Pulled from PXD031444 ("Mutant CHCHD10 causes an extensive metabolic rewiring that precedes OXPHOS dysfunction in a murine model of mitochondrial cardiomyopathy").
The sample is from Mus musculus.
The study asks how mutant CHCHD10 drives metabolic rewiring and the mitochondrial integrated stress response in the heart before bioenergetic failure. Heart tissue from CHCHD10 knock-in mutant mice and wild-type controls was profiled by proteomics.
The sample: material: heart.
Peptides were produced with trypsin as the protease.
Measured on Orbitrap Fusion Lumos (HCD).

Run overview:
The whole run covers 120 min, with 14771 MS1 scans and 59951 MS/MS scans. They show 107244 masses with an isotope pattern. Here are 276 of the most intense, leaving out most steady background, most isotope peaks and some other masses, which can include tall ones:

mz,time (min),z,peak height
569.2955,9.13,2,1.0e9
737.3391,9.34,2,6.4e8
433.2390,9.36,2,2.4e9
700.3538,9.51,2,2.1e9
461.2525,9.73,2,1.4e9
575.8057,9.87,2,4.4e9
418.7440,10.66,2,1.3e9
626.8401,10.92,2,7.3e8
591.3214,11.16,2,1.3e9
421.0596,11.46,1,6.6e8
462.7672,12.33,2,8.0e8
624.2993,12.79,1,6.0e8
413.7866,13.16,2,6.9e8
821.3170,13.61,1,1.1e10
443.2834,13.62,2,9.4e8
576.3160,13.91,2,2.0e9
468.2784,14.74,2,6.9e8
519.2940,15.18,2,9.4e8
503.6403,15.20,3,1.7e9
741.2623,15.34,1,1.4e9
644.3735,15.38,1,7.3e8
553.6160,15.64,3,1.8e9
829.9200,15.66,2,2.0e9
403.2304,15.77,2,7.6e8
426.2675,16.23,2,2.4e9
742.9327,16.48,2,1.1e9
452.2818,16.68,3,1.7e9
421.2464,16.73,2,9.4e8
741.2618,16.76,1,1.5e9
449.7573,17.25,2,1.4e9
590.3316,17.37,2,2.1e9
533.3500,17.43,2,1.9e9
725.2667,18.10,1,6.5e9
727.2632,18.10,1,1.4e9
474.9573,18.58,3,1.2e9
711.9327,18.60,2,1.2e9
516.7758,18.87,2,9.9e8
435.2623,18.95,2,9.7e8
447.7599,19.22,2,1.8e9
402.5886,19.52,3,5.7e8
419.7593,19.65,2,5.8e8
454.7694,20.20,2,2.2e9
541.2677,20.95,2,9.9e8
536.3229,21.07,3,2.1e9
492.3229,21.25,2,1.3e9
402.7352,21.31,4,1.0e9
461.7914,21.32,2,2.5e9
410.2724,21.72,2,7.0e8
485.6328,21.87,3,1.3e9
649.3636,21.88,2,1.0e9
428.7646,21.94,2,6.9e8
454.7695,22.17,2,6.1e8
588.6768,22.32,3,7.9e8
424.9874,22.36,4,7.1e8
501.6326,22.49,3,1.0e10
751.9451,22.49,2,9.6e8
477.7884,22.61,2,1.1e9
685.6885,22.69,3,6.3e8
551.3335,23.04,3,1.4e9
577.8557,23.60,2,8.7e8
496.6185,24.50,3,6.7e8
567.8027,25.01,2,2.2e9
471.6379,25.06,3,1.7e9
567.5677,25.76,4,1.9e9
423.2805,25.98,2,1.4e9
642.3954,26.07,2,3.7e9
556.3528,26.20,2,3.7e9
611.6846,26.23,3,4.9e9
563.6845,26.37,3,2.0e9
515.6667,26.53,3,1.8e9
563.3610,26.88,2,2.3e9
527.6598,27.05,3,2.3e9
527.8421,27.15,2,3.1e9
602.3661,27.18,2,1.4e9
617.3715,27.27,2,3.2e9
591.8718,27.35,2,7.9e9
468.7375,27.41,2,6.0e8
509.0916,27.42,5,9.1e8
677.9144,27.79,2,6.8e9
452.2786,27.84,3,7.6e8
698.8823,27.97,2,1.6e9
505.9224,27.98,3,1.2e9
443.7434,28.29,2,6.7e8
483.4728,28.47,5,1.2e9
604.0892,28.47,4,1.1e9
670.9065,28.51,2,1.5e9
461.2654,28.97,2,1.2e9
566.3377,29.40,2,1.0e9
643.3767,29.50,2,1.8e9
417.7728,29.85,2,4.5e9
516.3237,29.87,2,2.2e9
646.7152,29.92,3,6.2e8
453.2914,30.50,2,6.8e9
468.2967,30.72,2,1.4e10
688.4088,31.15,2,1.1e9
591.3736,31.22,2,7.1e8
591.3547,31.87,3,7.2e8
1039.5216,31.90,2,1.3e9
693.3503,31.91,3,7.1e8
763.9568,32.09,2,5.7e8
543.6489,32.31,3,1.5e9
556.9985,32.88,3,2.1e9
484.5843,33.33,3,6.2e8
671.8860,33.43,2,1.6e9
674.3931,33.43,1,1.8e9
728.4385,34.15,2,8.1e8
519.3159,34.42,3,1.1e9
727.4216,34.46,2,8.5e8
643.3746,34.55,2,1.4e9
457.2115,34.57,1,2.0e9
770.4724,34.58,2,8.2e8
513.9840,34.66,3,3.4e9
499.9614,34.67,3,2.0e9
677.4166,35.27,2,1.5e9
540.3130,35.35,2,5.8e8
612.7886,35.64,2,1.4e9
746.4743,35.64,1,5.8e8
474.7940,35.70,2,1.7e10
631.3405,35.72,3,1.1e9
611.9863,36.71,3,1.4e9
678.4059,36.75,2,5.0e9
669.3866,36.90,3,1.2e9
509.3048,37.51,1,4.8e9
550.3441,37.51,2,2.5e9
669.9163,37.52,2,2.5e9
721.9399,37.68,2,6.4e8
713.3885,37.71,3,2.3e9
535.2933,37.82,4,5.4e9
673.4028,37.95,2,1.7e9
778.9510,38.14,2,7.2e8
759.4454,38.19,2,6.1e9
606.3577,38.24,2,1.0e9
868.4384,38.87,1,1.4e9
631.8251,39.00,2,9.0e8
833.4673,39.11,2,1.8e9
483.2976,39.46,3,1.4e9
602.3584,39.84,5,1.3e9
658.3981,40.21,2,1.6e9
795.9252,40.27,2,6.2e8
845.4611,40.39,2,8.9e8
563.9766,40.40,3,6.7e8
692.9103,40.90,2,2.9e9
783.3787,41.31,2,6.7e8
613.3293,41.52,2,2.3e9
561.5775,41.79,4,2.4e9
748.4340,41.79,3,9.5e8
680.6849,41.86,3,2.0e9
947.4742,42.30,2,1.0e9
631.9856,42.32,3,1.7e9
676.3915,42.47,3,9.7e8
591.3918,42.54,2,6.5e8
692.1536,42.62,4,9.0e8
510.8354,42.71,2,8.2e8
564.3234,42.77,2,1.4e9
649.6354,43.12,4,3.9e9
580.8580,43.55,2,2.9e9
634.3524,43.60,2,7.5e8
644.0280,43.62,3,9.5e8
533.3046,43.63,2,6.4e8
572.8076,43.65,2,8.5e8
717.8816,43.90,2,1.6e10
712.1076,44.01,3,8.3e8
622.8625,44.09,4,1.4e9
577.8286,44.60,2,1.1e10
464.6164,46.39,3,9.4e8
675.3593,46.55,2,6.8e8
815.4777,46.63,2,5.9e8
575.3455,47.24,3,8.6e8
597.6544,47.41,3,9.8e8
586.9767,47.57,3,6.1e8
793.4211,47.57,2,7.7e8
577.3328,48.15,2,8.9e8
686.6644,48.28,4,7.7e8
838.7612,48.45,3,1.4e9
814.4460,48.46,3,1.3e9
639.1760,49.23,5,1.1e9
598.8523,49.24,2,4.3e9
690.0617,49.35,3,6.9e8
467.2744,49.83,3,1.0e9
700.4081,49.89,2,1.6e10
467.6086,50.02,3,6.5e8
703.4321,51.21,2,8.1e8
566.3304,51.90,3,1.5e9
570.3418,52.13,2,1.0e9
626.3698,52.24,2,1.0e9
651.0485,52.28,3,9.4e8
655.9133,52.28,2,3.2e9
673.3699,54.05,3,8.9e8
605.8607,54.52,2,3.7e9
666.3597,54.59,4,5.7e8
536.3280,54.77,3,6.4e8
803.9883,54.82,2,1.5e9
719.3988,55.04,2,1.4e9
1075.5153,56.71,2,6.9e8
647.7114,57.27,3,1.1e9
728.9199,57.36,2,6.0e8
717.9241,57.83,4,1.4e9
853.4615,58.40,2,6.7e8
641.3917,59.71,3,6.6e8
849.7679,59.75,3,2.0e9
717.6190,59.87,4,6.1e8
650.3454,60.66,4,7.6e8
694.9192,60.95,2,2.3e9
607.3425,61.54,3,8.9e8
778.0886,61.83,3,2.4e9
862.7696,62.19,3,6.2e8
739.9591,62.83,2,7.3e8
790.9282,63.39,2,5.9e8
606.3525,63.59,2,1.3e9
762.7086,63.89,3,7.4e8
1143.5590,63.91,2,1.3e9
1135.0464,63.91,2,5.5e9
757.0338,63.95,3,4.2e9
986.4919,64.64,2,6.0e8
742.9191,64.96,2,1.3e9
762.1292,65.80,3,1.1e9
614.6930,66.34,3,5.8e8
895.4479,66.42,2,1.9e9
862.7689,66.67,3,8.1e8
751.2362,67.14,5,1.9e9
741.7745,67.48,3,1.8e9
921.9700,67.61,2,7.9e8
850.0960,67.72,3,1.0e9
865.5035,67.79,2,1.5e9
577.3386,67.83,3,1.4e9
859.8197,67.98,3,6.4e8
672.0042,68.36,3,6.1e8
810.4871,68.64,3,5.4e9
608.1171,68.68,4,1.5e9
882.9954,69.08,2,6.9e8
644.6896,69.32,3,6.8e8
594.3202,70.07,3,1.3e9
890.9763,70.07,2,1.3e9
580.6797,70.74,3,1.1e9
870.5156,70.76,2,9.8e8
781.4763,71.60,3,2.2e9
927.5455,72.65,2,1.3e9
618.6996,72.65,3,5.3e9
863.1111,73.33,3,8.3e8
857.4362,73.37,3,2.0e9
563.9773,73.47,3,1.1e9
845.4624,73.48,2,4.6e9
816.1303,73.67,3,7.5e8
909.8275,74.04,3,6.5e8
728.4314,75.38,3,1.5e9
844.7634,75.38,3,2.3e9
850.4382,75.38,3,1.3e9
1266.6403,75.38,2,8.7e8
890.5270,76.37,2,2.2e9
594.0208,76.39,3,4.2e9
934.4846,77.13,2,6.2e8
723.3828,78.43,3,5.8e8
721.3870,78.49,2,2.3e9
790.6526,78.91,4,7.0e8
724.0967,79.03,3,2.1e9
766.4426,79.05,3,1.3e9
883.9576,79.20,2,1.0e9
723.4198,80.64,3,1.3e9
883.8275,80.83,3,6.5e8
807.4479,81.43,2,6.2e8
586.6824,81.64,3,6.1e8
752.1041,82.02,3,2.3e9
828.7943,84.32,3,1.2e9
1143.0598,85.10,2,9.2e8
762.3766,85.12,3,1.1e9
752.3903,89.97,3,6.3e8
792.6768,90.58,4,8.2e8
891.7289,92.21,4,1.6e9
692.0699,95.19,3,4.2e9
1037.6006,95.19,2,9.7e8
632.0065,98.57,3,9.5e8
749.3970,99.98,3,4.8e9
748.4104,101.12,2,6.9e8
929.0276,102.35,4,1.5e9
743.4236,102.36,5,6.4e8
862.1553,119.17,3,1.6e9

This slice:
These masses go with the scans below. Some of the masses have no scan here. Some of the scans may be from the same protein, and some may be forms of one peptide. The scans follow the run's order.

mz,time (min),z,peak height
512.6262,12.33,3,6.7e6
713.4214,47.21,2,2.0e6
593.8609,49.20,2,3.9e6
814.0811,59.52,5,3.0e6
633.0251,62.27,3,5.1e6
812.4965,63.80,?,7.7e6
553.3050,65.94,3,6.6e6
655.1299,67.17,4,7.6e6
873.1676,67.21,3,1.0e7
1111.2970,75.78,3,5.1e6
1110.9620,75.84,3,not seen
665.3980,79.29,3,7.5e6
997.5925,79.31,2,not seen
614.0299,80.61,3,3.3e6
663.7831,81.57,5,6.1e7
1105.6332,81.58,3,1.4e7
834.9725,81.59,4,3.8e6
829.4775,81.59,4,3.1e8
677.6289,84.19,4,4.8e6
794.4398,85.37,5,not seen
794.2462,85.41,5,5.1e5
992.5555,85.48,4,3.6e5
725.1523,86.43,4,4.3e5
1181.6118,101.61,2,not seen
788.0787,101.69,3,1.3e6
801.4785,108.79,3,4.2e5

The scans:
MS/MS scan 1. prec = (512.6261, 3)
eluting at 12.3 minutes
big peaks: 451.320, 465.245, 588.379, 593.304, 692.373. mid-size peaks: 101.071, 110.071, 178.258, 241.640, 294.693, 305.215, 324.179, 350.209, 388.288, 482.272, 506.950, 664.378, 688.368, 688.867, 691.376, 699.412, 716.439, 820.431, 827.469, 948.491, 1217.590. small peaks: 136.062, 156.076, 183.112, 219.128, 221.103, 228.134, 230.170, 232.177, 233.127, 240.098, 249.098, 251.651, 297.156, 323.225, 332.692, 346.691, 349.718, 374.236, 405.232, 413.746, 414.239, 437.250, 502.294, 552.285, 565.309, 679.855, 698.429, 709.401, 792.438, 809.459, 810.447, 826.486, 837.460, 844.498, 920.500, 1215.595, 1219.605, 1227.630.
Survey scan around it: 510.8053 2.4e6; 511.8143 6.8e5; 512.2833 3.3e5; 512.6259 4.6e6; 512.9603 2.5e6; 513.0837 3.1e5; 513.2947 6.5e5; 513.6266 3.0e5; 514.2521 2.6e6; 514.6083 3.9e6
Candidate sequences:
#1 (+304.21)-C(+57.02)QVQQHK(+304.21) 99%
From: Dystrophin (Dmd, P11531)
Peaks accounted for: imm. Q 101.07, imm. H 110.07, internal QV 228.13, y2++ 294.69, cleaved tag 305.22, y3-NH3++ 350.21, y4-NH3++ 414.24, a1 437.25, y1 451.32, b1 465.25, prec-NH3+++ 506.95, a2 565.31, y2 588.38, b2 593.30, a3 664.38, b3 692.37, y3-H2O 698.43, y3-NH3 699.41, y3 716.44, a4 792.44, b4 820.43, y4-H2O 826.49, y4-NH3 827.47, y4 844.50, a5 920.50, b5 948.49

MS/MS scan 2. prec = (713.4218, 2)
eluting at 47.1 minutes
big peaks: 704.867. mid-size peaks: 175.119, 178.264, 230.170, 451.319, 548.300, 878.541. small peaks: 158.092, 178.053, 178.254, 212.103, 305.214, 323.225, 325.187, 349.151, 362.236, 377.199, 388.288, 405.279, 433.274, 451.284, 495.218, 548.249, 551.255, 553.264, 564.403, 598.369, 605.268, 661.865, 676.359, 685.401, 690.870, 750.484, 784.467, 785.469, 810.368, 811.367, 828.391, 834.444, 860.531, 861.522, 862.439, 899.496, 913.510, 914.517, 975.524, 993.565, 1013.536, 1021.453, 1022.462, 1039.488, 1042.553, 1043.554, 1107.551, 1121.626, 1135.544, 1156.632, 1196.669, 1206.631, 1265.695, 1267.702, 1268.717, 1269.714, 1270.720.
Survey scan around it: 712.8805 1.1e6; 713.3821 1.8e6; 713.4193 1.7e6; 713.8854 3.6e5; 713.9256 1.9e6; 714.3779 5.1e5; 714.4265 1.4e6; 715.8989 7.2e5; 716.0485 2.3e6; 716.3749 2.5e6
Candidate sequences:
#1 (+304.21)-GAN(+0.98)QWIK(+304.21) 99%
From: Pyruvate dehydrogenase E1 component subunit alpha, somatic form, mitochondrial (Pdha1, P35486)
Peaks accounted for: cleaved tag 305.21, b1 362.24, a2 405.28, b2 433.27, y1 451.32, b3 548.30, y2 564.40, b4 676.36, y3 750.48, a5 834.44, y4-H2O 860.53, y4-NH3 861.52, b5 862.44, y4 878.54, b6 975.52, y5 993.57

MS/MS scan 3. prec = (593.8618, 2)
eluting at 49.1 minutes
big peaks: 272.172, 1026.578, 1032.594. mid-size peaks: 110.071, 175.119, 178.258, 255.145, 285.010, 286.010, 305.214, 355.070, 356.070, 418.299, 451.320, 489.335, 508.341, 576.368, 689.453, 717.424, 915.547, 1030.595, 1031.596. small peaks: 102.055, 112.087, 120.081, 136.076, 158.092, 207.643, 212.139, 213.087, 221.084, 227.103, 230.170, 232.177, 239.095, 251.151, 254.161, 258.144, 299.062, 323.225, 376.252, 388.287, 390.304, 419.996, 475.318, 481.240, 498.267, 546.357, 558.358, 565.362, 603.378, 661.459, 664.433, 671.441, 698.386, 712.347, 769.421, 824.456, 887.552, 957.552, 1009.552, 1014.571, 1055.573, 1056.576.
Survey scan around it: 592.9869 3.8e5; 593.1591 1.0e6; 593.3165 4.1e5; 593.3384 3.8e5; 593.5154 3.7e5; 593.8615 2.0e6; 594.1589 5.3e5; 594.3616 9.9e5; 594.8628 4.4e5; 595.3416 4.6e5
Candidate sequences:
#1 (+304.21)-LASLPEPR 99%
From: Dystrophin (Dmd, P11531)
Peaks accounted for: imm. E 102.06, imm. R-NH3 112.09, y1-NH3 158.09, y1 175.12, y2-H2O 254.16, y2-NH3 255.15, y2 272.17, cleaved tag 305.21, a1 390.30, b1 418.30, y4-NH3 481.24, b2 489.34, y4 498.27, b3-H2O 558.36, b3 576.37, a4 661.46, b4-H2O 671.44, b4 689.45, y6 698.39, y7 769.42, a6 887.55, b6 915.55

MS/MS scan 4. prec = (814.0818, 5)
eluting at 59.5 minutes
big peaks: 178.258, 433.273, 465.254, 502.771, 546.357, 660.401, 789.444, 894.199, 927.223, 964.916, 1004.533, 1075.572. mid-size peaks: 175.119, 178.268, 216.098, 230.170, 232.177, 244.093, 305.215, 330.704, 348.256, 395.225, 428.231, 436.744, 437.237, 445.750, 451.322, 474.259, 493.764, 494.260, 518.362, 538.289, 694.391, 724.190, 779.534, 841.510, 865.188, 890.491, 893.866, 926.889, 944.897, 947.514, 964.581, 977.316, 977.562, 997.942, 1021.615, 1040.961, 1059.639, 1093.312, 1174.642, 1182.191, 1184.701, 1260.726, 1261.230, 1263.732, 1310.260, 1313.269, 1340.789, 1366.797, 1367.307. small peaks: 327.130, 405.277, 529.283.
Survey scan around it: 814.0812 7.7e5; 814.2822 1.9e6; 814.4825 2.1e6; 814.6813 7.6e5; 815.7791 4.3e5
Candidate sequences:
#1 (+304.21)-QLNETGGAVLVSAPIRPEEQDK(+304.21)LEK(+304.21)K(+304.21) 99%
From: Dystrophin (Dmd, P11531)
Peaks accounted for: internal TGG 216.10, internal NE 244.09, cleaved tag 305.22, a1 405.28, b1 433.27, y1 451.32, a2 518.36, b2 546.36, b3 660.40, y5++ 779.53, b4 789.44, y13+++ 841.51, y14+++ 865.19, b5 890.49, y15+++ 894.20, y16+++ 927.22, b6 947.51, y17+++ 964.92, y18+++ 997.94, b7 1004.53, y19+++ 1021.62, y21+++ 1059.64, b8 1075.57, y22+++ 1093.31, b9 1174.64, y15++ 1340.79

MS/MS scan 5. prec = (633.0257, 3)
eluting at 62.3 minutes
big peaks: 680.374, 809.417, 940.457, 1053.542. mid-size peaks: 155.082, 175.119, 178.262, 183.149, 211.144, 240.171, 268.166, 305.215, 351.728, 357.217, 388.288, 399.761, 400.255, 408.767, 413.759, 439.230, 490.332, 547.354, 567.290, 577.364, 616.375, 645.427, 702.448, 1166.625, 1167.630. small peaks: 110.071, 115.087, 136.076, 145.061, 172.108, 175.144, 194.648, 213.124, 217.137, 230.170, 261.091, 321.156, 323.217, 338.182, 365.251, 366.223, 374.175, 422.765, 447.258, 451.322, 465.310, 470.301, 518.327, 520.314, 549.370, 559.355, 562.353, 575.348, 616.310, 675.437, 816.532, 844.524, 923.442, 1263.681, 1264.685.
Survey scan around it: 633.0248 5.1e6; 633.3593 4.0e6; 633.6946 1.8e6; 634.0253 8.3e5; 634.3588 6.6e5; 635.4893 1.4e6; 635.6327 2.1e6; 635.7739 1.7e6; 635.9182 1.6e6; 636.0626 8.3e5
Candidate sequences:
#1 SGK(+304.21)GPILMELQTYR 99%
From: Pyruvate dehydrogenase E1 component subunit alpha, somatic form, mitochondrial (Pdha1, P35486)
Peaks accounted for: imm. Y 136.08, b2 145.06, internal GP 155.08, y1 175.12, internal PI-CO 183.15, internal PI 211.14, internal ME 261.09, internal GPI 268.17, cleaved tag 305.22, y2-NH3 321.16, y2 338.18, b5-H2O++ 357.22, b5++ 366.22, internal LME 374.18, b6-H2O++ 413.76, b6++ 422.77, y3 439.23, b7-H2O++ 470.30, internal GK(+304.21) 490.33, internal GK(+304.21)G 547.35, a3 549.37, b3-H2O 559.36, y4 567.29, b3 577.36, b4-H2O 616.38, y5 680.37, y6 809.42, a6 816.53, b6 844.52, y7 940.46, y8 1053.54, y9 1166.63, y9 isotope 1167.63, y10 1263.68, y10 isotope 1264.69

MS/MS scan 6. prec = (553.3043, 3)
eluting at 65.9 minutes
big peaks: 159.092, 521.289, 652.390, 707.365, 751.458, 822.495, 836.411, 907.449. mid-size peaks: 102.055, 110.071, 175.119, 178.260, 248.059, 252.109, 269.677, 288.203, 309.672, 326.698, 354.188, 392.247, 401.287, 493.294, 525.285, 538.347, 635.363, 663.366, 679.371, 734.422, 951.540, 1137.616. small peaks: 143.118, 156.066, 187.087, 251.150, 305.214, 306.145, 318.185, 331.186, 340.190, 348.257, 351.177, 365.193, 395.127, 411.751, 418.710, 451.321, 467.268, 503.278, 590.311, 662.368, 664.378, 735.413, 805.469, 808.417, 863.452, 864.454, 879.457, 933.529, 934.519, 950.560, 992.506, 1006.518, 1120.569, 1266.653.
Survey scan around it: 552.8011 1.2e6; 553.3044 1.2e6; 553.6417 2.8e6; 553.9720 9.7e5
Candidate sequences:
#1 (+304.21)-SEWEAVNHLLR 99%
From: Dystrophin (Dmd, P11531)
Peaks accounted for: imm. E 102.06, imm. H 110.07, imm. W 159.09, y1 175.12, internal HL 251.15, internal NH 252.11, y4++ 269.68, y2 288.20, cleaved tag 305.21, y5-NH3++ 318.19, y5++ 326.70, internal VNH 351.18, internal NHL 365.19, b1 392.25, y3 401.29, y7++ 411.75, y8-H2O++ 467.27, a2 493.29, b2-H2O 503.28, b2 521.29, y4 538.35, y5-NH3 635.36, y5 652.39, a3 679.37, b3 707.37, y6 751.46, y7-NH3 805.47, a4 808.42, y7 822.50, b4 836.41, a5 879.46, b5 907.45, y8-H2O 933.53, y8-NH3 934.52, y8 951.54, b6 1006.52, b7 1120.57, y9 1137.62, y10 1266.65

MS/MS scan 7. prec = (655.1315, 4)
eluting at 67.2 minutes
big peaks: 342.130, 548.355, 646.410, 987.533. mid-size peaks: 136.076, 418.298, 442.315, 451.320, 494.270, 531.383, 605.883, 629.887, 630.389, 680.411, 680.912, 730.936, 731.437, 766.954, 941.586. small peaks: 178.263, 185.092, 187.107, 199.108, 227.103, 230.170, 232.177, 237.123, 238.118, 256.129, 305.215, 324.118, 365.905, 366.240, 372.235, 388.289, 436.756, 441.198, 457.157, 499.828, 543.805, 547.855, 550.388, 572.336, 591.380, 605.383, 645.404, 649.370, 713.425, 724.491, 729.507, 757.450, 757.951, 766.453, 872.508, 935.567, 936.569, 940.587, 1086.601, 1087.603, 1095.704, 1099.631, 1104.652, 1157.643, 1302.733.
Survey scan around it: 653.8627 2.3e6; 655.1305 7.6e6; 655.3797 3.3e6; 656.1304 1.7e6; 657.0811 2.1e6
Candidate sequences:
#1 (+304.21)-LLDPEDVATTYPDK(+304.21)K(+304.21) 99%
From: Dystrophin (Dmd, P11531)
Peaks accounted for: imm. Y 136.08, internal PE-CO 199.11, internal PE 227.10, cleaved tag 305.22, internal DPE-H2O 324.12, internal DPE 342.13, y4+++ 365.91, y4+++ isotope 366.24, b1 418.30, internal PEDV 441.20, y2++ 442.32, y1 451.32, internal DPED 457.16, y3++ 499.83, b2 531.38, y4++ 548.36, y5++ 629.89, y5++ isotope 630.39, b3 646.41, y6++ 680.41, y6++ isotope 680.91, y7++ 730.94, y7++ isotope 731.44, y8-H2O++ 757.45, y8-H2O++ isotope 757.95, y8++ 766.45, y8++ isotope 766.95, b5 872.51, b6 987.53, b7 1086.60, b7 isotope 1087.60, y4 1095.70, b8 1157.64

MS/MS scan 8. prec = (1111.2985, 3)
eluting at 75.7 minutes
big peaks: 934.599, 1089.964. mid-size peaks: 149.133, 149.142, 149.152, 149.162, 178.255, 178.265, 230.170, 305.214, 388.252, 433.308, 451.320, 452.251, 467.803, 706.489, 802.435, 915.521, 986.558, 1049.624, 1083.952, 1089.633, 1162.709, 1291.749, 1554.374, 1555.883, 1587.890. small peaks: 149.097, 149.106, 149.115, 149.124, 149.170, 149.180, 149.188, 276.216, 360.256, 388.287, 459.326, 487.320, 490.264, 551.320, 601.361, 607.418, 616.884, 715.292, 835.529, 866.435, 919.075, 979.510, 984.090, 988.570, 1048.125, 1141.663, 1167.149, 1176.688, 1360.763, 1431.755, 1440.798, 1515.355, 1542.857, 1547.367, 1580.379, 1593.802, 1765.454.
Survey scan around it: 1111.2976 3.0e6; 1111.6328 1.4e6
Candidate sequences:
#1 (+304.21)-M(+15.99)VNSNLASVEELK(+304.21)EIDVEVRK(+304.21) picked at isotope +1 99%
From: Pyruvate dehydrogenase E1 component subunit alpha, somatic form, mitochondrial (Pdha1, P35486)
Peaks accounted for: cleaved tag 305.21, y1-H2O 433.31, y1 451.32, b1 452.25, y5++ 467.80, b2-CH4SO 487.32, b2 551.32, b3-CH4SO 601.36, y2 607.42, y3 706.49, b5-CH4SO 802.44, y4 835.53, b5 866.44, b6-CH4SO 915.52, y10++ 919.08, y5 934.60, b6 979.51, b7-CH4SO 986.56, y12++ 1048.13, y6 1049.62, prec-CH4SO+++ 1089.63, prec-CH4SO+++ isotope 1089.96, y7 1162.71, y15++ 1176.69, y8 1291.75, b20++ 1440.80

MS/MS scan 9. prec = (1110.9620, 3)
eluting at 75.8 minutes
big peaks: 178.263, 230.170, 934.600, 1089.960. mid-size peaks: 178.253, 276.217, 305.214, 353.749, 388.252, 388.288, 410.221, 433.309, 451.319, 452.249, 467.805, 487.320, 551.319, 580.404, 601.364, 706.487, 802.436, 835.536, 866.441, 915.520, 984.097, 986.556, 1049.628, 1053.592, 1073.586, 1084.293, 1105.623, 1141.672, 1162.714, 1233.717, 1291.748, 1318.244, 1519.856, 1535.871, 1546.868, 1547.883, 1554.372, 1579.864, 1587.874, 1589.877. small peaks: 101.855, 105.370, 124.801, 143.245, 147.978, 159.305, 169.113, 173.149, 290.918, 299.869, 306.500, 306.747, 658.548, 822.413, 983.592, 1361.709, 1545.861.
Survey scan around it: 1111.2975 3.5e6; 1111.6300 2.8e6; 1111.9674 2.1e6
Candidate sequences:
#1 (+304.21)-M(+15.99)VNSNLASVEELK(+304.21)EIDVEVRK(+304.21) 99%
From: Pyruvate dehydrogenase E1 component subunit alpha, somatic form, mitochondrial (Pdha1, P35486)
Peaks accounted for: cleaved tag 305.21, y3++ 353.75, y1-H2O 433.31, y1 451.32, b1 452.25, y5++ 467.81, b2-CH4SO 487.32, b2 551.32, b3-CH4SO 601.36, y3 706.49, b5-CH4SO 802.44, y4 835.54, b5 866.44, b6-CH4SO 915.52, y5 934.60, y11++ 983.59, b7-CH4SO 986.56, y6 1049.63, b8-CH4SO 1073.59, y7 1162.71, y8 1291.75

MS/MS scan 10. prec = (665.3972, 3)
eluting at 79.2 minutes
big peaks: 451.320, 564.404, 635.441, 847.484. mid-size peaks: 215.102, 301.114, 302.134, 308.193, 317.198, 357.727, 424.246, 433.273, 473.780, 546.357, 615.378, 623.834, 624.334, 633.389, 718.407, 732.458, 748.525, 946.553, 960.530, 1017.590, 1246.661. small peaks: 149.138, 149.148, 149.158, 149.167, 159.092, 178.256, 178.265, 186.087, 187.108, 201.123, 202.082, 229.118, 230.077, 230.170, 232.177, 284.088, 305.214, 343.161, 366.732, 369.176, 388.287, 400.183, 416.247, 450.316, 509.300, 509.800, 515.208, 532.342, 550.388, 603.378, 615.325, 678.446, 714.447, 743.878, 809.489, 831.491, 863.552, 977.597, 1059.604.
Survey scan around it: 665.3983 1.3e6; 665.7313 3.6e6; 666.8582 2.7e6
Candidate sequences:
#1 (+304.21)-QISVDVANDLALK(+304.21) 99%
From: Dystrophin (Dmd, P11531)
Peaks accounted for: internal AN 186.09, internal SV 187.11, internal IS 201.12, internal ND-CO 202.08, internal VD 215.10, internal DL 229.12, internal ND 230.08, internal AND 301.11, internal SVD 302.13, cleaved tag 305.21, internal NDL 343.16, internal DVAN 400.18, b1 433.27, y1 451.32, b2 546.36, y2 564.40, b3-H2O 615.38, b3 633.39, y3 635.44, b4-H2O 714.45, b4 732.46, y4 748.53, b5 847.48, y5 863.55, b6 946.55, y6 977.60, b7 1017.59, b9 1246.66

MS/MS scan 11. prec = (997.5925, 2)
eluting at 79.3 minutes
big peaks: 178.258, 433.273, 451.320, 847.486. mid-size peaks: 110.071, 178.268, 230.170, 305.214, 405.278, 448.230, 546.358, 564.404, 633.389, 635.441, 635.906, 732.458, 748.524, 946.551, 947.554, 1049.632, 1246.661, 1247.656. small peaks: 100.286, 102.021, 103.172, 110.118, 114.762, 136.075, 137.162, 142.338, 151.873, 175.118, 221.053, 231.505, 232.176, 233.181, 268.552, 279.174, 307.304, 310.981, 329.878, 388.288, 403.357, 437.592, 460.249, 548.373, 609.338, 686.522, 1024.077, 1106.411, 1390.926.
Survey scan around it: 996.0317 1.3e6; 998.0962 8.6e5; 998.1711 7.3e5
Same neutral mass as scan 10, in a different charge state and at about the same time. The peaks in common include scan 10's b4, b5, b6, b9, y1, y2, y3 and y4.
Candidate sequences:
#1 (+304.21)-QISVDVANDLALK(+304.21) 99%
From: Dystrophin (Dmd, P11531)
Peaks accounted for: cleaved tag 305.21, a1 405.28, b1 433.27, y1 451.32, b2 546.36, y2 564.40, b3 633.39, y3 635.44, b4 732.46, y4 748.52, b5 847.49, b6 946.55, b9 1246.66, b9 isotope 1247.66

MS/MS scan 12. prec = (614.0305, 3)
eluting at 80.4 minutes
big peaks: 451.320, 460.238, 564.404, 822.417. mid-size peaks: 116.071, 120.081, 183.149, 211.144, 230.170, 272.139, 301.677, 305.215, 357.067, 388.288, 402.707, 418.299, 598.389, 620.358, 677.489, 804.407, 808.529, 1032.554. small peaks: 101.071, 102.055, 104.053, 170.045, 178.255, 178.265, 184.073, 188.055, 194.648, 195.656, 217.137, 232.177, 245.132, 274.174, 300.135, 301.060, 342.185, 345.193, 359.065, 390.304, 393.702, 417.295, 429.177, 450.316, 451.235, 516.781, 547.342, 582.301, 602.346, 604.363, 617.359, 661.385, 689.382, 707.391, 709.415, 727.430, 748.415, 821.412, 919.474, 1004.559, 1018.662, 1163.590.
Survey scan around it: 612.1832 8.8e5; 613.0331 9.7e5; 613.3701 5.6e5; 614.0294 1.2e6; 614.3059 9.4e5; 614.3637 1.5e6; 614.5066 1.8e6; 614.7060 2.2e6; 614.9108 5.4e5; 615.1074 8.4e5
Candidate sequences:
#1 (+304.21)-SK(+100.02)SDPIMLLK(+304.21) 90%
From: Pyruvate dehydrogenase E1 component subunit alpha, somatic form, mitochondrial (Pdha1, P35486)
Peaks accounted for: imm. M 104.05, internal PI-CO 183.15, internal PI 211.14, internal IM-CO 217.14, internal IM 245.13, b2-H2O++ 301.68, cleaved tag 305.22, internal PIM 342.19, b3-H2O++ 345.19, b4-H2O++ 402.71, b5-H2O++ 451.24, y1 451.32, b5++ 460.24, b6++ 516.78, y2 564.40, b7++ 582.30, b2-H2O 602.35, b2 620.36, y3 677.49, b3-H2O 689.38, b3 707.39, b4-H2O 804.41, y4 808.53, b4 822.42, b5 919.47, a6 1004.56, y6 1018.66, b6 1032.55, b7 1163.59

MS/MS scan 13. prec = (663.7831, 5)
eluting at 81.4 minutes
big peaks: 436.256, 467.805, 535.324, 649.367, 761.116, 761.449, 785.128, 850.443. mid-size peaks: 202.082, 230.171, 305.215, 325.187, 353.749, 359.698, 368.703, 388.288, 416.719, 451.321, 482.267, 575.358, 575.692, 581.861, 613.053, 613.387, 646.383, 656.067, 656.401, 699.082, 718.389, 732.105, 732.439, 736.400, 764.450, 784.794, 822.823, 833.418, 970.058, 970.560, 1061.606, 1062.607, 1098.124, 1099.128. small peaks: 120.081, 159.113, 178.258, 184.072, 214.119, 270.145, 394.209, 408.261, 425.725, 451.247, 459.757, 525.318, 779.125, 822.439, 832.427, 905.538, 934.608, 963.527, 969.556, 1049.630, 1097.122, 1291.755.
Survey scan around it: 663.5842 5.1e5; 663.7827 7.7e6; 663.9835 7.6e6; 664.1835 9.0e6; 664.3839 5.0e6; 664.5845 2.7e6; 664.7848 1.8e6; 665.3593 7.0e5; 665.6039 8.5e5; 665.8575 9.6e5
Against scan 9, this peptide measures about 15.99 Da lighter. The peaks in common include that scan's y1, y3++, y5, y5++, y6 and y8. Shifted by that mass: that scan's b1 to 436.26, b2 to 535.32, b5 to 850.44.
Candidate sequences:
#1 (+304.21)-MVNSNLASVEELK(+304.21)EIDVEVRK(+304.21) 99%
From: Pyruvate dehydrogenase E1 component subunit alpha, somatic form, mitochondrial (Pdha1, P35486)
Peaks accounted for: internal NS-H2O 184.07, internal NS 202.08, internal VN 214.12, cleaved tag 305.22, y3++ 353.75, a1 408.26, b1 436.26, y1 451.32, y5++ 467.81, y6++ 525.32, b2 535.32, y9+++ 575.36, y9+++ isotope 575.69, y7++ 581.86, y10+++ 613.05, y10+++ isotope 613.39, y8++ 646.38, b3 649.37, y11+++ 656.07, y11+++ isotope 656.40, y12+++ 699.08, b4-H2O 718.39, y13+++ 732.11, y13+++ isotope 732.44, b4 736.40, y14+++ 761.12, y14+++ isotope 761.45, y15+++ 784.79, y15+++ isotope 785.13, b5-H2O 832.43, b5-NH3 833.42, b5 850.44, y5 934.61, b6 963.53, y6 1049.63, y8 1291.76

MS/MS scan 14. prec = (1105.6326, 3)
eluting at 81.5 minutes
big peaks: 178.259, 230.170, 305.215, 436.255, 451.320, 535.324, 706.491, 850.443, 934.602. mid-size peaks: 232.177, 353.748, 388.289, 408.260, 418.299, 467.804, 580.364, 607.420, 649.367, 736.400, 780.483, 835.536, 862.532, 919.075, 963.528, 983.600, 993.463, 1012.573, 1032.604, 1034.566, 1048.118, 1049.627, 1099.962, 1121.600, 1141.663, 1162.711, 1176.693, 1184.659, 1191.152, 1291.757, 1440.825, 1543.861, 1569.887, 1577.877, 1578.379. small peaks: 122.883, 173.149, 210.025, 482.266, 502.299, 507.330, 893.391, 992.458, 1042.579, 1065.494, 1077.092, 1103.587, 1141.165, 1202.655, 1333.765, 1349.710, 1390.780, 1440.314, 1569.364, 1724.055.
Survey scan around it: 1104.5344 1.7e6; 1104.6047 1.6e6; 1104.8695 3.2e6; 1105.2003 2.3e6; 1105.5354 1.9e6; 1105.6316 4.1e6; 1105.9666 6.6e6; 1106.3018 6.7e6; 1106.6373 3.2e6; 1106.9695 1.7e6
Same neutral mass as scan 13, at another charge and at about the same time. The peaks in common include scan 13's b5, b6, y1, y3++, y5, y5++, y6 and y8.
Candidate sequences:
#1 (+304.21)-MVNSNLASVEELK(+304.21)EIDVEVRK(+304.21) 99%
From: Pyruvate dehydrogenase E1 component subunit alpha, somatic form, mitochondrial (Pdha1, P35486)
Peaks accounted for: cleaved tag 305.22, y3++ 353.75, a1 408.26, b1 436.26, y1 451.32, y5++ 467.80, a2 507.33, b2 535.32, y2 607.42, b3 649.37, y3 706.49, b4 736.40, y4 835.54, b5 850.44, y9++ 862.53, y10++ 919.08, y5 934.60, b6 963.53, y11++ 983.60, b13++ 1012.57, y6-NH3 1032.60, b7 1034.57, y12++ 1048.12, y6 1049.63, b14++ 1077.09, prec-NH3+++ 1099.96, b8-H2O 1103.59, b8 1121.60, y14++ 1141.17, y14++ isotope 1141.66, y7 1162.71, y15++ 1176.69, b16++ 1191.15, b9-H2O 1202.66, y8 1291.76, y18++ 1333.77, b10 1349.71, y19++ 1390.78, y20++ 1440.31, y20++ isotope 1440.83, y9 1724.06

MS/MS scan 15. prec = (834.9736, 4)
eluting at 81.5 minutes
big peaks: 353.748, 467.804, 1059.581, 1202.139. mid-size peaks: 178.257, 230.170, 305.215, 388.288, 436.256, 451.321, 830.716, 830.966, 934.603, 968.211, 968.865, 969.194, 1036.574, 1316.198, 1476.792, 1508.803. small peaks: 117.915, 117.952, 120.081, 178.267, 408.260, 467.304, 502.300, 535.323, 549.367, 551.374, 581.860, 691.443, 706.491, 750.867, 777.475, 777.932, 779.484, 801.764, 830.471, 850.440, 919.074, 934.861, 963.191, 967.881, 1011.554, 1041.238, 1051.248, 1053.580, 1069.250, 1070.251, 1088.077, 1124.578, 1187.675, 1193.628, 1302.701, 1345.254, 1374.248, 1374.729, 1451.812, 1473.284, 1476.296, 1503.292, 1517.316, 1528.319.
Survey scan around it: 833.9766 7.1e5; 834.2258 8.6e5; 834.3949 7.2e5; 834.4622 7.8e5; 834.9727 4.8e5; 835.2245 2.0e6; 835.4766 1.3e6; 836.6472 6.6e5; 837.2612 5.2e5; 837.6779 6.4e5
Candidate sequences:
#1 (+304.21)-MVNSNLASVEELK(+304.21)EIDVEVRK(+304.21) plus a sodium ion in place of a proton (+21.982 Da), site not determined 40%
From: Pyruvate dehydrogenase E1 component subunit alpha, somatic form, mitochondrial (Pdha1, P35486), if the peptide is right
Peaks accounted for: cleaved tag 305.22, y3++ 353.75, a1 408.26, b1 436.26, y1 451.32, y5++ 467.80, b2 535.32, y7++ 581.86, y3 706.49, prec-H2O++++ 830.47, prec-NH3++++ 830.72, prec-NH3++++ isotope 830.97, b5 850.44, y10++ 919.07, y5 934.60, y19+++ 934.86, y20+++ 967.88, y20+++ isotope 968.21, b14++ 1088.08, y15++ 1187.68, b16-NH3++ 1193.63, b16++ 1202.14, b18++ 1316.20

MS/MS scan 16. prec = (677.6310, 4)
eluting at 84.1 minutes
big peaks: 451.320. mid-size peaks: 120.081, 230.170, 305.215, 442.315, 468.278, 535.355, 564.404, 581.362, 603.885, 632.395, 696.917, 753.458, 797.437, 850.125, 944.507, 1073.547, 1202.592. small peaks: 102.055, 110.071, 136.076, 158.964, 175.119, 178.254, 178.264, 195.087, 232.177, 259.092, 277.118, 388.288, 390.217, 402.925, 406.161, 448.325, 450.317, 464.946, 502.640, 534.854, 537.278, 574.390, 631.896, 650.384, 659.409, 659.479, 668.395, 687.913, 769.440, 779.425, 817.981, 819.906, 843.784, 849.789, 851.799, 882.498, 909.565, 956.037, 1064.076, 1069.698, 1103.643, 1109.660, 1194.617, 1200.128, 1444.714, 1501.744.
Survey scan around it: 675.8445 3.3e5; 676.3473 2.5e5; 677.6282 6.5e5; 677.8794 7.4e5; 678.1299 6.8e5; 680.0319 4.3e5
Candidate sequences:
#1 (+304.21)-YLSEFEEIEGHWK(+304.21)K(+304.21) 99%
From: Dystrophin (Dmd, P11531)
Peaks accounted for: imm. E 102.06, imm. H 110.07, imm. F 120.08, imm. Y 136.08, internal GH 195.09, internal EE 259.09, internal EF 277.12, cleaved tag 305.22, y4+++ 402.93, internal EFE 406.16, y2++ 442.32, y1 451.32, y6+++ 464.95, b1 468.28, y7+++ 502.64, y3++ 535.36, b2 581.36, y4++ 603.89, y5++ 632.40, b3-H2O 650.38, b3 668.40, y6-H2O++ 687.91, y6++ 696.92, y7++ 753.46, a4 769.44, b4-H2O 779.43, b4 797.44, y8++ 817.98, b11++ 819.91, y9++ 882.50, b5 944.51, y10++ 956.04, y12++ 1064.08, y3 1069.70, b6 1073.55, b7 1202.59, b9 1444.71, b10 1501.74

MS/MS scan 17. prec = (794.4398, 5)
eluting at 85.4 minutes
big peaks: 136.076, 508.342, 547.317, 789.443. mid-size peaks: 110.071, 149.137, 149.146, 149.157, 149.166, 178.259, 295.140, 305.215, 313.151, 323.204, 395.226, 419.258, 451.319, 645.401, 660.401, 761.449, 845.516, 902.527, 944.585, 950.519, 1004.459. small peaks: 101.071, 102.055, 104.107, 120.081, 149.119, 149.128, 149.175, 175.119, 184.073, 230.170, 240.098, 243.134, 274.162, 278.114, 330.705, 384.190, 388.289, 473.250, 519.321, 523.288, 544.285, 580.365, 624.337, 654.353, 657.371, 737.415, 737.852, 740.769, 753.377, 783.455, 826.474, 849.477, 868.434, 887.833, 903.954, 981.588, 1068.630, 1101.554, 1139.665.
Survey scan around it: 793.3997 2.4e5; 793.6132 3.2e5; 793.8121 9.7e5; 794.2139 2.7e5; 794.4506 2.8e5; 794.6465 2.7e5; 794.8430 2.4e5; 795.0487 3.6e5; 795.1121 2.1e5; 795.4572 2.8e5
Candidate sequences:
#1 (+304.21)-NQLEIYNQPSQAGPFDIK(+304.21)EIEVTVHGK(+304.21) picked at isotope +1 45%
#2 (+304.21)-NQLEIYNQPSQ(+0.98)AGPFDIK(+304.21)EIEVTVHGK(+304.21) 20%
#3 (+304.21)-NQLEIYN(+0.98)QPSQAGPFDIK(+304.21)EIEVTVHGK(+304.21) 20%
#4 (+304.21)-NQLEIYNQ(+0.98)PSQAGPFDIK(+304.21)EIEVTVHGK(+304.21) 5%
A deamidated peptide is hard to tell from a heavier isotope of the unmodified one.
From: Dystrophin (Dmd, P11531)
Peaks accounted for (best match): imm. Q 101.07, imm. E 102.06, imm. H 110.07, imm. F 120.08, imm. Y 136.08, internal LE 243.13, internal YN 278.11, internal QPS-H2O 295.14, cleaved tag 305.22, internal QPS 313.15, y3++ 323.20, internal PSQA 384.19, b1 419.26, y1 451.32, y2 508.34, a2 519.32, b2 547.32, y3 645.40, b3 660.40, y14+++ 740.77, a4 761.45, y16+++ 783.46, b4 789.44, y5 845.52, b5 902.53, y6 944.59

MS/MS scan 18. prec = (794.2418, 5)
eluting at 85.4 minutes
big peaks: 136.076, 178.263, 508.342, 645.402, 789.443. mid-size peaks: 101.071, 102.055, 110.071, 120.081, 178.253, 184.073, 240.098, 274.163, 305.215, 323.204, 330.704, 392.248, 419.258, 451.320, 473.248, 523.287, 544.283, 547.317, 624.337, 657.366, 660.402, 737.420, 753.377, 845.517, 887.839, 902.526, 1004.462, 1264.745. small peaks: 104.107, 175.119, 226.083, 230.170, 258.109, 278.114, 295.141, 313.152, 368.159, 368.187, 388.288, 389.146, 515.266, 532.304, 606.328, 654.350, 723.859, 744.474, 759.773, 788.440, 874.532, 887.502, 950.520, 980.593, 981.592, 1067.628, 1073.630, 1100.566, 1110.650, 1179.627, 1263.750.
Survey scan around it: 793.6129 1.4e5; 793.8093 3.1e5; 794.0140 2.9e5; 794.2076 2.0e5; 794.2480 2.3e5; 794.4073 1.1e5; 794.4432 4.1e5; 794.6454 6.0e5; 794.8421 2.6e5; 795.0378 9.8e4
Candidate sequences:
#1 (+304.21)-NQLEIYNQPSQAGPFDIK(+304.21)EIEVTVHGK(+304.21) 99%
From: Dystrophin (Dmd, P11531)
Peaks accounted for: imm. Q 101.07, imm. E 102.06, imm. H 110.07, imm. F 120.08, imm. Y 136.08, internal YN 278.11, internal QPS-H2O 295.14, cleaved tag 305.22, internal QPS 313.15, y3++ 323.20, b1 419.26, y1 451.32, y2 508.34, b2 547.32, y3 645.40, b3 660.40, y4 744.47, y15+++ 759.77, b4 789.44, y5 845.52, y10++ 874.53, y19+++ 887.50, y19+++ isotope 887.84, b5 902.53, y7 1073.63, y14++ 1110.65, b7 1179.63

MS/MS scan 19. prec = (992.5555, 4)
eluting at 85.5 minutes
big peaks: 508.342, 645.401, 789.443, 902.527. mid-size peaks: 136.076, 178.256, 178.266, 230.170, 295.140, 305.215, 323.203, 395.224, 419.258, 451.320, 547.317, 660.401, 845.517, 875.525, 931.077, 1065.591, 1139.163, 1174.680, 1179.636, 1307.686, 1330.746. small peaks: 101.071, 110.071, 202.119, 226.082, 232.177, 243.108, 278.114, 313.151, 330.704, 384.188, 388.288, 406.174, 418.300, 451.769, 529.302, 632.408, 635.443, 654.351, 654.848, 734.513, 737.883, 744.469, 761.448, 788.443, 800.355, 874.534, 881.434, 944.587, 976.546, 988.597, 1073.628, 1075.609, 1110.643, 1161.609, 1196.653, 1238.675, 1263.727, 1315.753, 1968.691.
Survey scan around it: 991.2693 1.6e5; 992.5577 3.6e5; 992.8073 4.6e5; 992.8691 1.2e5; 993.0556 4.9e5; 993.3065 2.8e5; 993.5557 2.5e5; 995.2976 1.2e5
The same neutral mass as scan 18, at another charge and at about the same time. Recurring here: that scan's y2, y3, y3++, y4, y5, y7, y10++ and y14++.
Candidate sequences:
#1 (+304.21)-NQLEIYNQPSQAGPFDIK(+304.21)EIEVTVHGK(+304.21) 99%
From: Dystrophin (Dmd, P11531)
Peaks accounted for: imm. Q 101.07, imm. H 110.07, imm. Y 136.08, internal NQ 243.11, internal YN 278.11, internal QPS-H2O 295.14, cleaved tag 305.22, internal QPS 313.15, y3++ 323.20, internal PSQA 384.19, internal YNQ 406.17, b1 419.26, y1 451.32, y2 508.34, b2-H2O 529.30, b2 547.32, a3 632.41, y3 645.40, b3 660.40, y4 744.47, a4 761.45, b4 789.44, y5 845.52, y10++ 874.53, b5 902.53, y11++ 931.08, y6 944.59, y12++ 988.60, b6 1065.59, y7 1073.63, y14++ 1110.64, y15++ 1139.16, y16++ 1174.68, b7 1179.64, b8 1307.69, y9 1315.75, y19++ 1330.75
Probably co-isolated: (+304.21)-IGQGASGTVYTAMDVATGQEVAIK(+304.21), 3+, precursor 992.54. Ions: y3 635.44, y4 734.51, b9 1075.61, b10 1238.68

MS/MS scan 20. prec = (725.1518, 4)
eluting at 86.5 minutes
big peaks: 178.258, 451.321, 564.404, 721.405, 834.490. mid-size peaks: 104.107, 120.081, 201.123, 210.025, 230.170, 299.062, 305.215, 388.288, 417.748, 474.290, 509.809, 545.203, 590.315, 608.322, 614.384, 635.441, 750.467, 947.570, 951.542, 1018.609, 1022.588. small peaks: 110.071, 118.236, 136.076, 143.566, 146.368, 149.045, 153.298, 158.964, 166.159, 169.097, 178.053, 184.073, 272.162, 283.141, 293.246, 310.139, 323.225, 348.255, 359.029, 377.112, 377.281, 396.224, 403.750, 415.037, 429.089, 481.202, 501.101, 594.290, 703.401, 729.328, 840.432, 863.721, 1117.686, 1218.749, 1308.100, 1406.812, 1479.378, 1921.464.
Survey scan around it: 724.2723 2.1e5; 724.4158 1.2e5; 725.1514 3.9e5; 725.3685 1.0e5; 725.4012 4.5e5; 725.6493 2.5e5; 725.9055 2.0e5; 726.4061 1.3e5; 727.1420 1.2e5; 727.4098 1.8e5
Candidate sequences:
#1 (+304.21)-ESSLILAVTPANM(+15.99)DLANSDALK(+304.21) 99%
From: Dynamin-2 (Dnm2, G3X9G4)
Peaks accounted for: internal PA 169.10, internal SL 201.12, internal AVT 272.16, internal PAN 283.14, cleaved tag 305.22, internal NM(+15.99)D 377.11, y1 451.32, internal PANM(+15.99)D 545.20, y2 564.40, b3-H2O 590.32, b3 608.32, y3 635.44, b4-H2O 703.40, b4 721.41, y4 750.47, b5 834.49, y13++ 840.43, b6 947.57, y6 951.54, b7 1018.61, y7 1022.59, b8 1117.69

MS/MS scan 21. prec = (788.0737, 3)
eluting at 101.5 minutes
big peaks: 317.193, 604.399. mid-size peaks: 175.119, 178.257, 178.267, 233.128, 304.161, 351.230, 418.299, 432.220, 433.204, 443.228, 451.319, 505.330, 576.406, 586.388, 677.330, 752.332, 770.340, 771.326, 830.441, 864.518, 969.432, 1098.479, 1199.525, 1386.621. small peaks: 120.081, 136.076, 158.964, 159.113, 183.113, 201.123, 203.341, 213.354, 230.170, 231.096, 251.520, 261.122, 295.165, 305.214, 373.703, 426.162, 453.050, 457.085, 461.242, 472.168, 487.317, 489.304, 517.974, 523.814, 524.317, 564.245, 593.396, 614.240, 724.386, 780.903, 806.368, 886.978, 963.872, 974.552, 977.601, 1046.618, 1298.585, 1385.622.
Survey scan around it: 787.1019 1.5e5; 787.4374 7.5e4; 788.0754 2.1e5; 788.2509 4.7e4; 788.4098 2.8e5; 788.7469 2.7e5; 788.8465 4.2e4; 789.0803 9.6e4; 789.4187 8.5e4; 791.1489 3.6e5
Candidate sequences:
#1 (+304.21)-LSVPYLSVTEYEIMEER 90%
From: Dystrophin (Dmd, P11531)
Peaks accounted for: imm. Y 136.08, y1 175.12, internal LS-H2O 183.11, internal LS 201.12, internal TE 231.10, internal PY-CO 233.13, internal PY 261.12, y2 304.16, cleaved tag 305.21, b1 418.30, y3 433.20, internal PYLS 461.24, b2-H2O 487.32, b2 505.33, y4 564.25, a3 576.41, b3-H2O 586.39, b3 604.40, y5 677.33, y6 806.37, b5 864.52, y7 969.43, b6 977.60, b7-H2O 1046.62, y8 1098.48, y9 1199.53, y10 1298.59, y11 1385.62, y11 isotope 1386.62

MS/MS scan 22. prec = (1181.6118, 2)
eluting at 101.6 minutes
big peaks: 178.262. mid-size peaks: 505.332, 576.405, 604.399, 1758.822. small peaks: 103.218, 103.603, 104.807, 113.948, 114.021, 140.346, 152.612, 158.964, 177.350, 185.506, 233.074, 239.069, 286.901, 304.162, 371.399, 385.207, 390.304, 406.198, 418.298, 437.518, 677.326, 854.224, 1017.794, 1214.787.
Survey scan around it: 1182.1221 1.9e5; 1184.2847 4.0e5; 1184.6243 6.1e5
Same neutral mass as scan 21, at another charge and at about the same time. Recurring here: that scan's b1, b2, b3, y2 and y5.
Candidate sequences:
#1 (+304.21)-LSVPYLSVTEYEIMEER 90%
From: Dystrophin (Dmd, P11531)
Peaks accounted for: y2 304.16, a1 390.30, internal YEI 406.20, b1 418.30, b2 505.33, a3 576.41, b3 604.40, y5 677.33, y14 1758.82

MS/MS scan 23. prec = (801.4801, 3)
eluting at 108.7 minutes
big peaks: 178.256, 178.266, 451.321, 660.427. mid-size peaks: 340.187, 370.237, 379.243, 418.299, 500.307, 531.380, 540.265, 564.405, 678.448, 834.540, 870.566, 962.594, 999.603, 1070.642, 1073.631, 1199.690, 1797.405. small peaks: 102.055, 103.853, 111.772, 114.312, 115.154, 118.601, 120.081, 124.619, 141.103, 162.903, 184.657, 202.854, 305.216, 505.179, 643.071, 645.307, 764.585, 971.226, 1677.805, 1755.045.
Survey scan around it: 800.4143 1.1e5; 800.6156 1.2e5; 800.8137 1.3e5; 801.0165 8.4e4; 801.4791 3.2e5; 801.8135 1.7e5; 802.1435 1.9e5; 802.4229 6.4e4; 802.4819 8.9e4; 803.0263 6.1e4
Candidate sequences:
#1 (+304.21)-LLEPLEAEIQQGVNLK(+304.21) 99%
From: Dystrophin (Dmd, P11531)
Peaks accounted for: imm. E 102.06, cleaved tag 305.22, internal LEP 340.19, b1 418.30, y1 451.32, b2 531.38, internal PLEAE 540.27, y2 564.41, b3 660.43, y3 678.45, y5 834.54, b5 870.57, y6 962.59, b6 999.60, b7 1070.64, y7-NH3 1073.63, b8 1199.69

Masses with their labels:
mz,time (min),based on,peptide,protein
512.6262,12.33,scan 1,(+304.21)-C(+57.02)QVQQHK(+304.21),Dmd
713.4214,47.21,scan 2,(+304.21)-GAN(+0.98)QWIK(+304.21),Pdha1
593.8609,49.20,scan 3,(+304.21)-LASLPEPR,Dmd
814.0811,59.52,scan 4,(+304.21)-QLNETGGAVLVSAPIRPEEQDK(+304.21)LEK(+304.21)K(+304.21),Dmd
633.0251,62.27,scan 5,SGK(+304.21)GPILMELQTYR,Pdha1
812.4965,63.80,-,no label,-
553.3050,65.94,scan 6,(+304.21)-SEWEAVNHLLR,Dmd
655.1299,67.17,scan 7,(+304.21)-LLDPEDVATTYPDK(+304.21)K(+304.21),Dmd
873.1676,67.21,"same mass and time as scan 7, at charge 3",(+304.21)-LLDPEDVATTYPDK(+304.21)K(+304.21),Dmd
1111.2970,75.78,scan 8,(+304.21)-M(+15.99)VNSNLASVEELK(+304.21)EIDVEVRK(+304.21) picked at isotope +1,Pdha1
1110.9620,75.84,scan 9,(+304.21)-M(+15.99)VNSNLASVEELK(+304.21)EIDVEVRK(+304.21),Pdha1
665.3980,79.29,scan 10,(+304.21)-QISVDVANDLALK(+304.21),Dmd
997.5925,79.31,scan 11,(+304.21)-QISVDVANDLALK(+304.21),Dmd
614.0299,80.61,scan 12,(+304.21)-SK(+100.02)SDPIMLLK(+304.21),Pdha1
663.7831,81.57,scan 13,(+304.21)-MVNSNLASVEELK(+304.21)EIDVEVRK(+304.21),Pdha1
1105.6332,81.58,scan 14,(+304.21)-MVNSNLASVEELK(+304.21)EIDVEVRK(+304.21),Pdha1
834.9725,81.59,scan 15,(+304.21)-MVNSNLASVEELK(+304.21)EIDVEVRK(+304.21) with a sodium ion in place of a proton (+21.982 Da) (unlocalised) (only a guess),"Pdha1, if the peptide is right"
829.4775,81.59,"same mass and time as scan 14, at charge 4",(+304.21)-MVNSNLASVEELK(+304.21)EIDVEVRK(+304.21),Pdha1
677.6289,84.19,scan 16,(+304.21)-YLSEFEEIEGHWK(+304.21)K(+304.21),Dmd
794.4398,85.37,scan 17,(+304.21)-NQLEIYNQPSQAGPFDIK(+304.21)EIEVTVHGK(+304.21) picked at isotope +1 (uncertain),Dmd
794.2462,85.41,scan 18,(+304.21)-NQLEIYNQPSQAGPFDIK(+304.21)EIEVTVHGK(+304.21),Dmd
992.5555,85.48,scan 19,(+304.21)-NQLEIYNQPSQAGPFDIK(+304.21)EIEVTVHGK(+304.21),Dmd
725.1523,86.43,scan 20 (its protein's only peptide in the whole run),(+304.21)-ESSLILAVTPANM(+15.99)DLANSDALK(+304.21),Dnm2 (rests on one peptide)
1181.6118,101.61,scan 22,(+304.21)-LSVPYLSVTEYEIMEER,Dmd
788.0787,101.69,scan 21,(+304.21)-LSVPYLSVTEYEIMEER,Dmd
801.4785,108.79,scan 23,(+304.21)-LLEPLEAEIQQGVNLK(+304.21),Dmd

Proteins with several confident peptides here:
- Scans 1, 3, 4, 6, 7, 10, 11, 16, 17, 18, 19, 21, 22 and 23: 10 peptides of Dystrophin (Dmd, P11531). These scans cover residues 212-226, 490-496, 964-980, 1020-1033, 1795-1810, 1902-1909, 2269-2294, 2342-2368, 2401-2411 and 2627-2639 of its 3678 residues.
- Scans 2, 5, 8, 9, 12, 13 and 14: 4 peptides of Pyruvate dehydrogenase E1 component subunit alpha, somatic form, mitochondrial (Pdha1, P35486). These scans cover residues 275-288, 312-321, 324-344 and 379-385 of its 390 residues. Scan 15 may belong here too.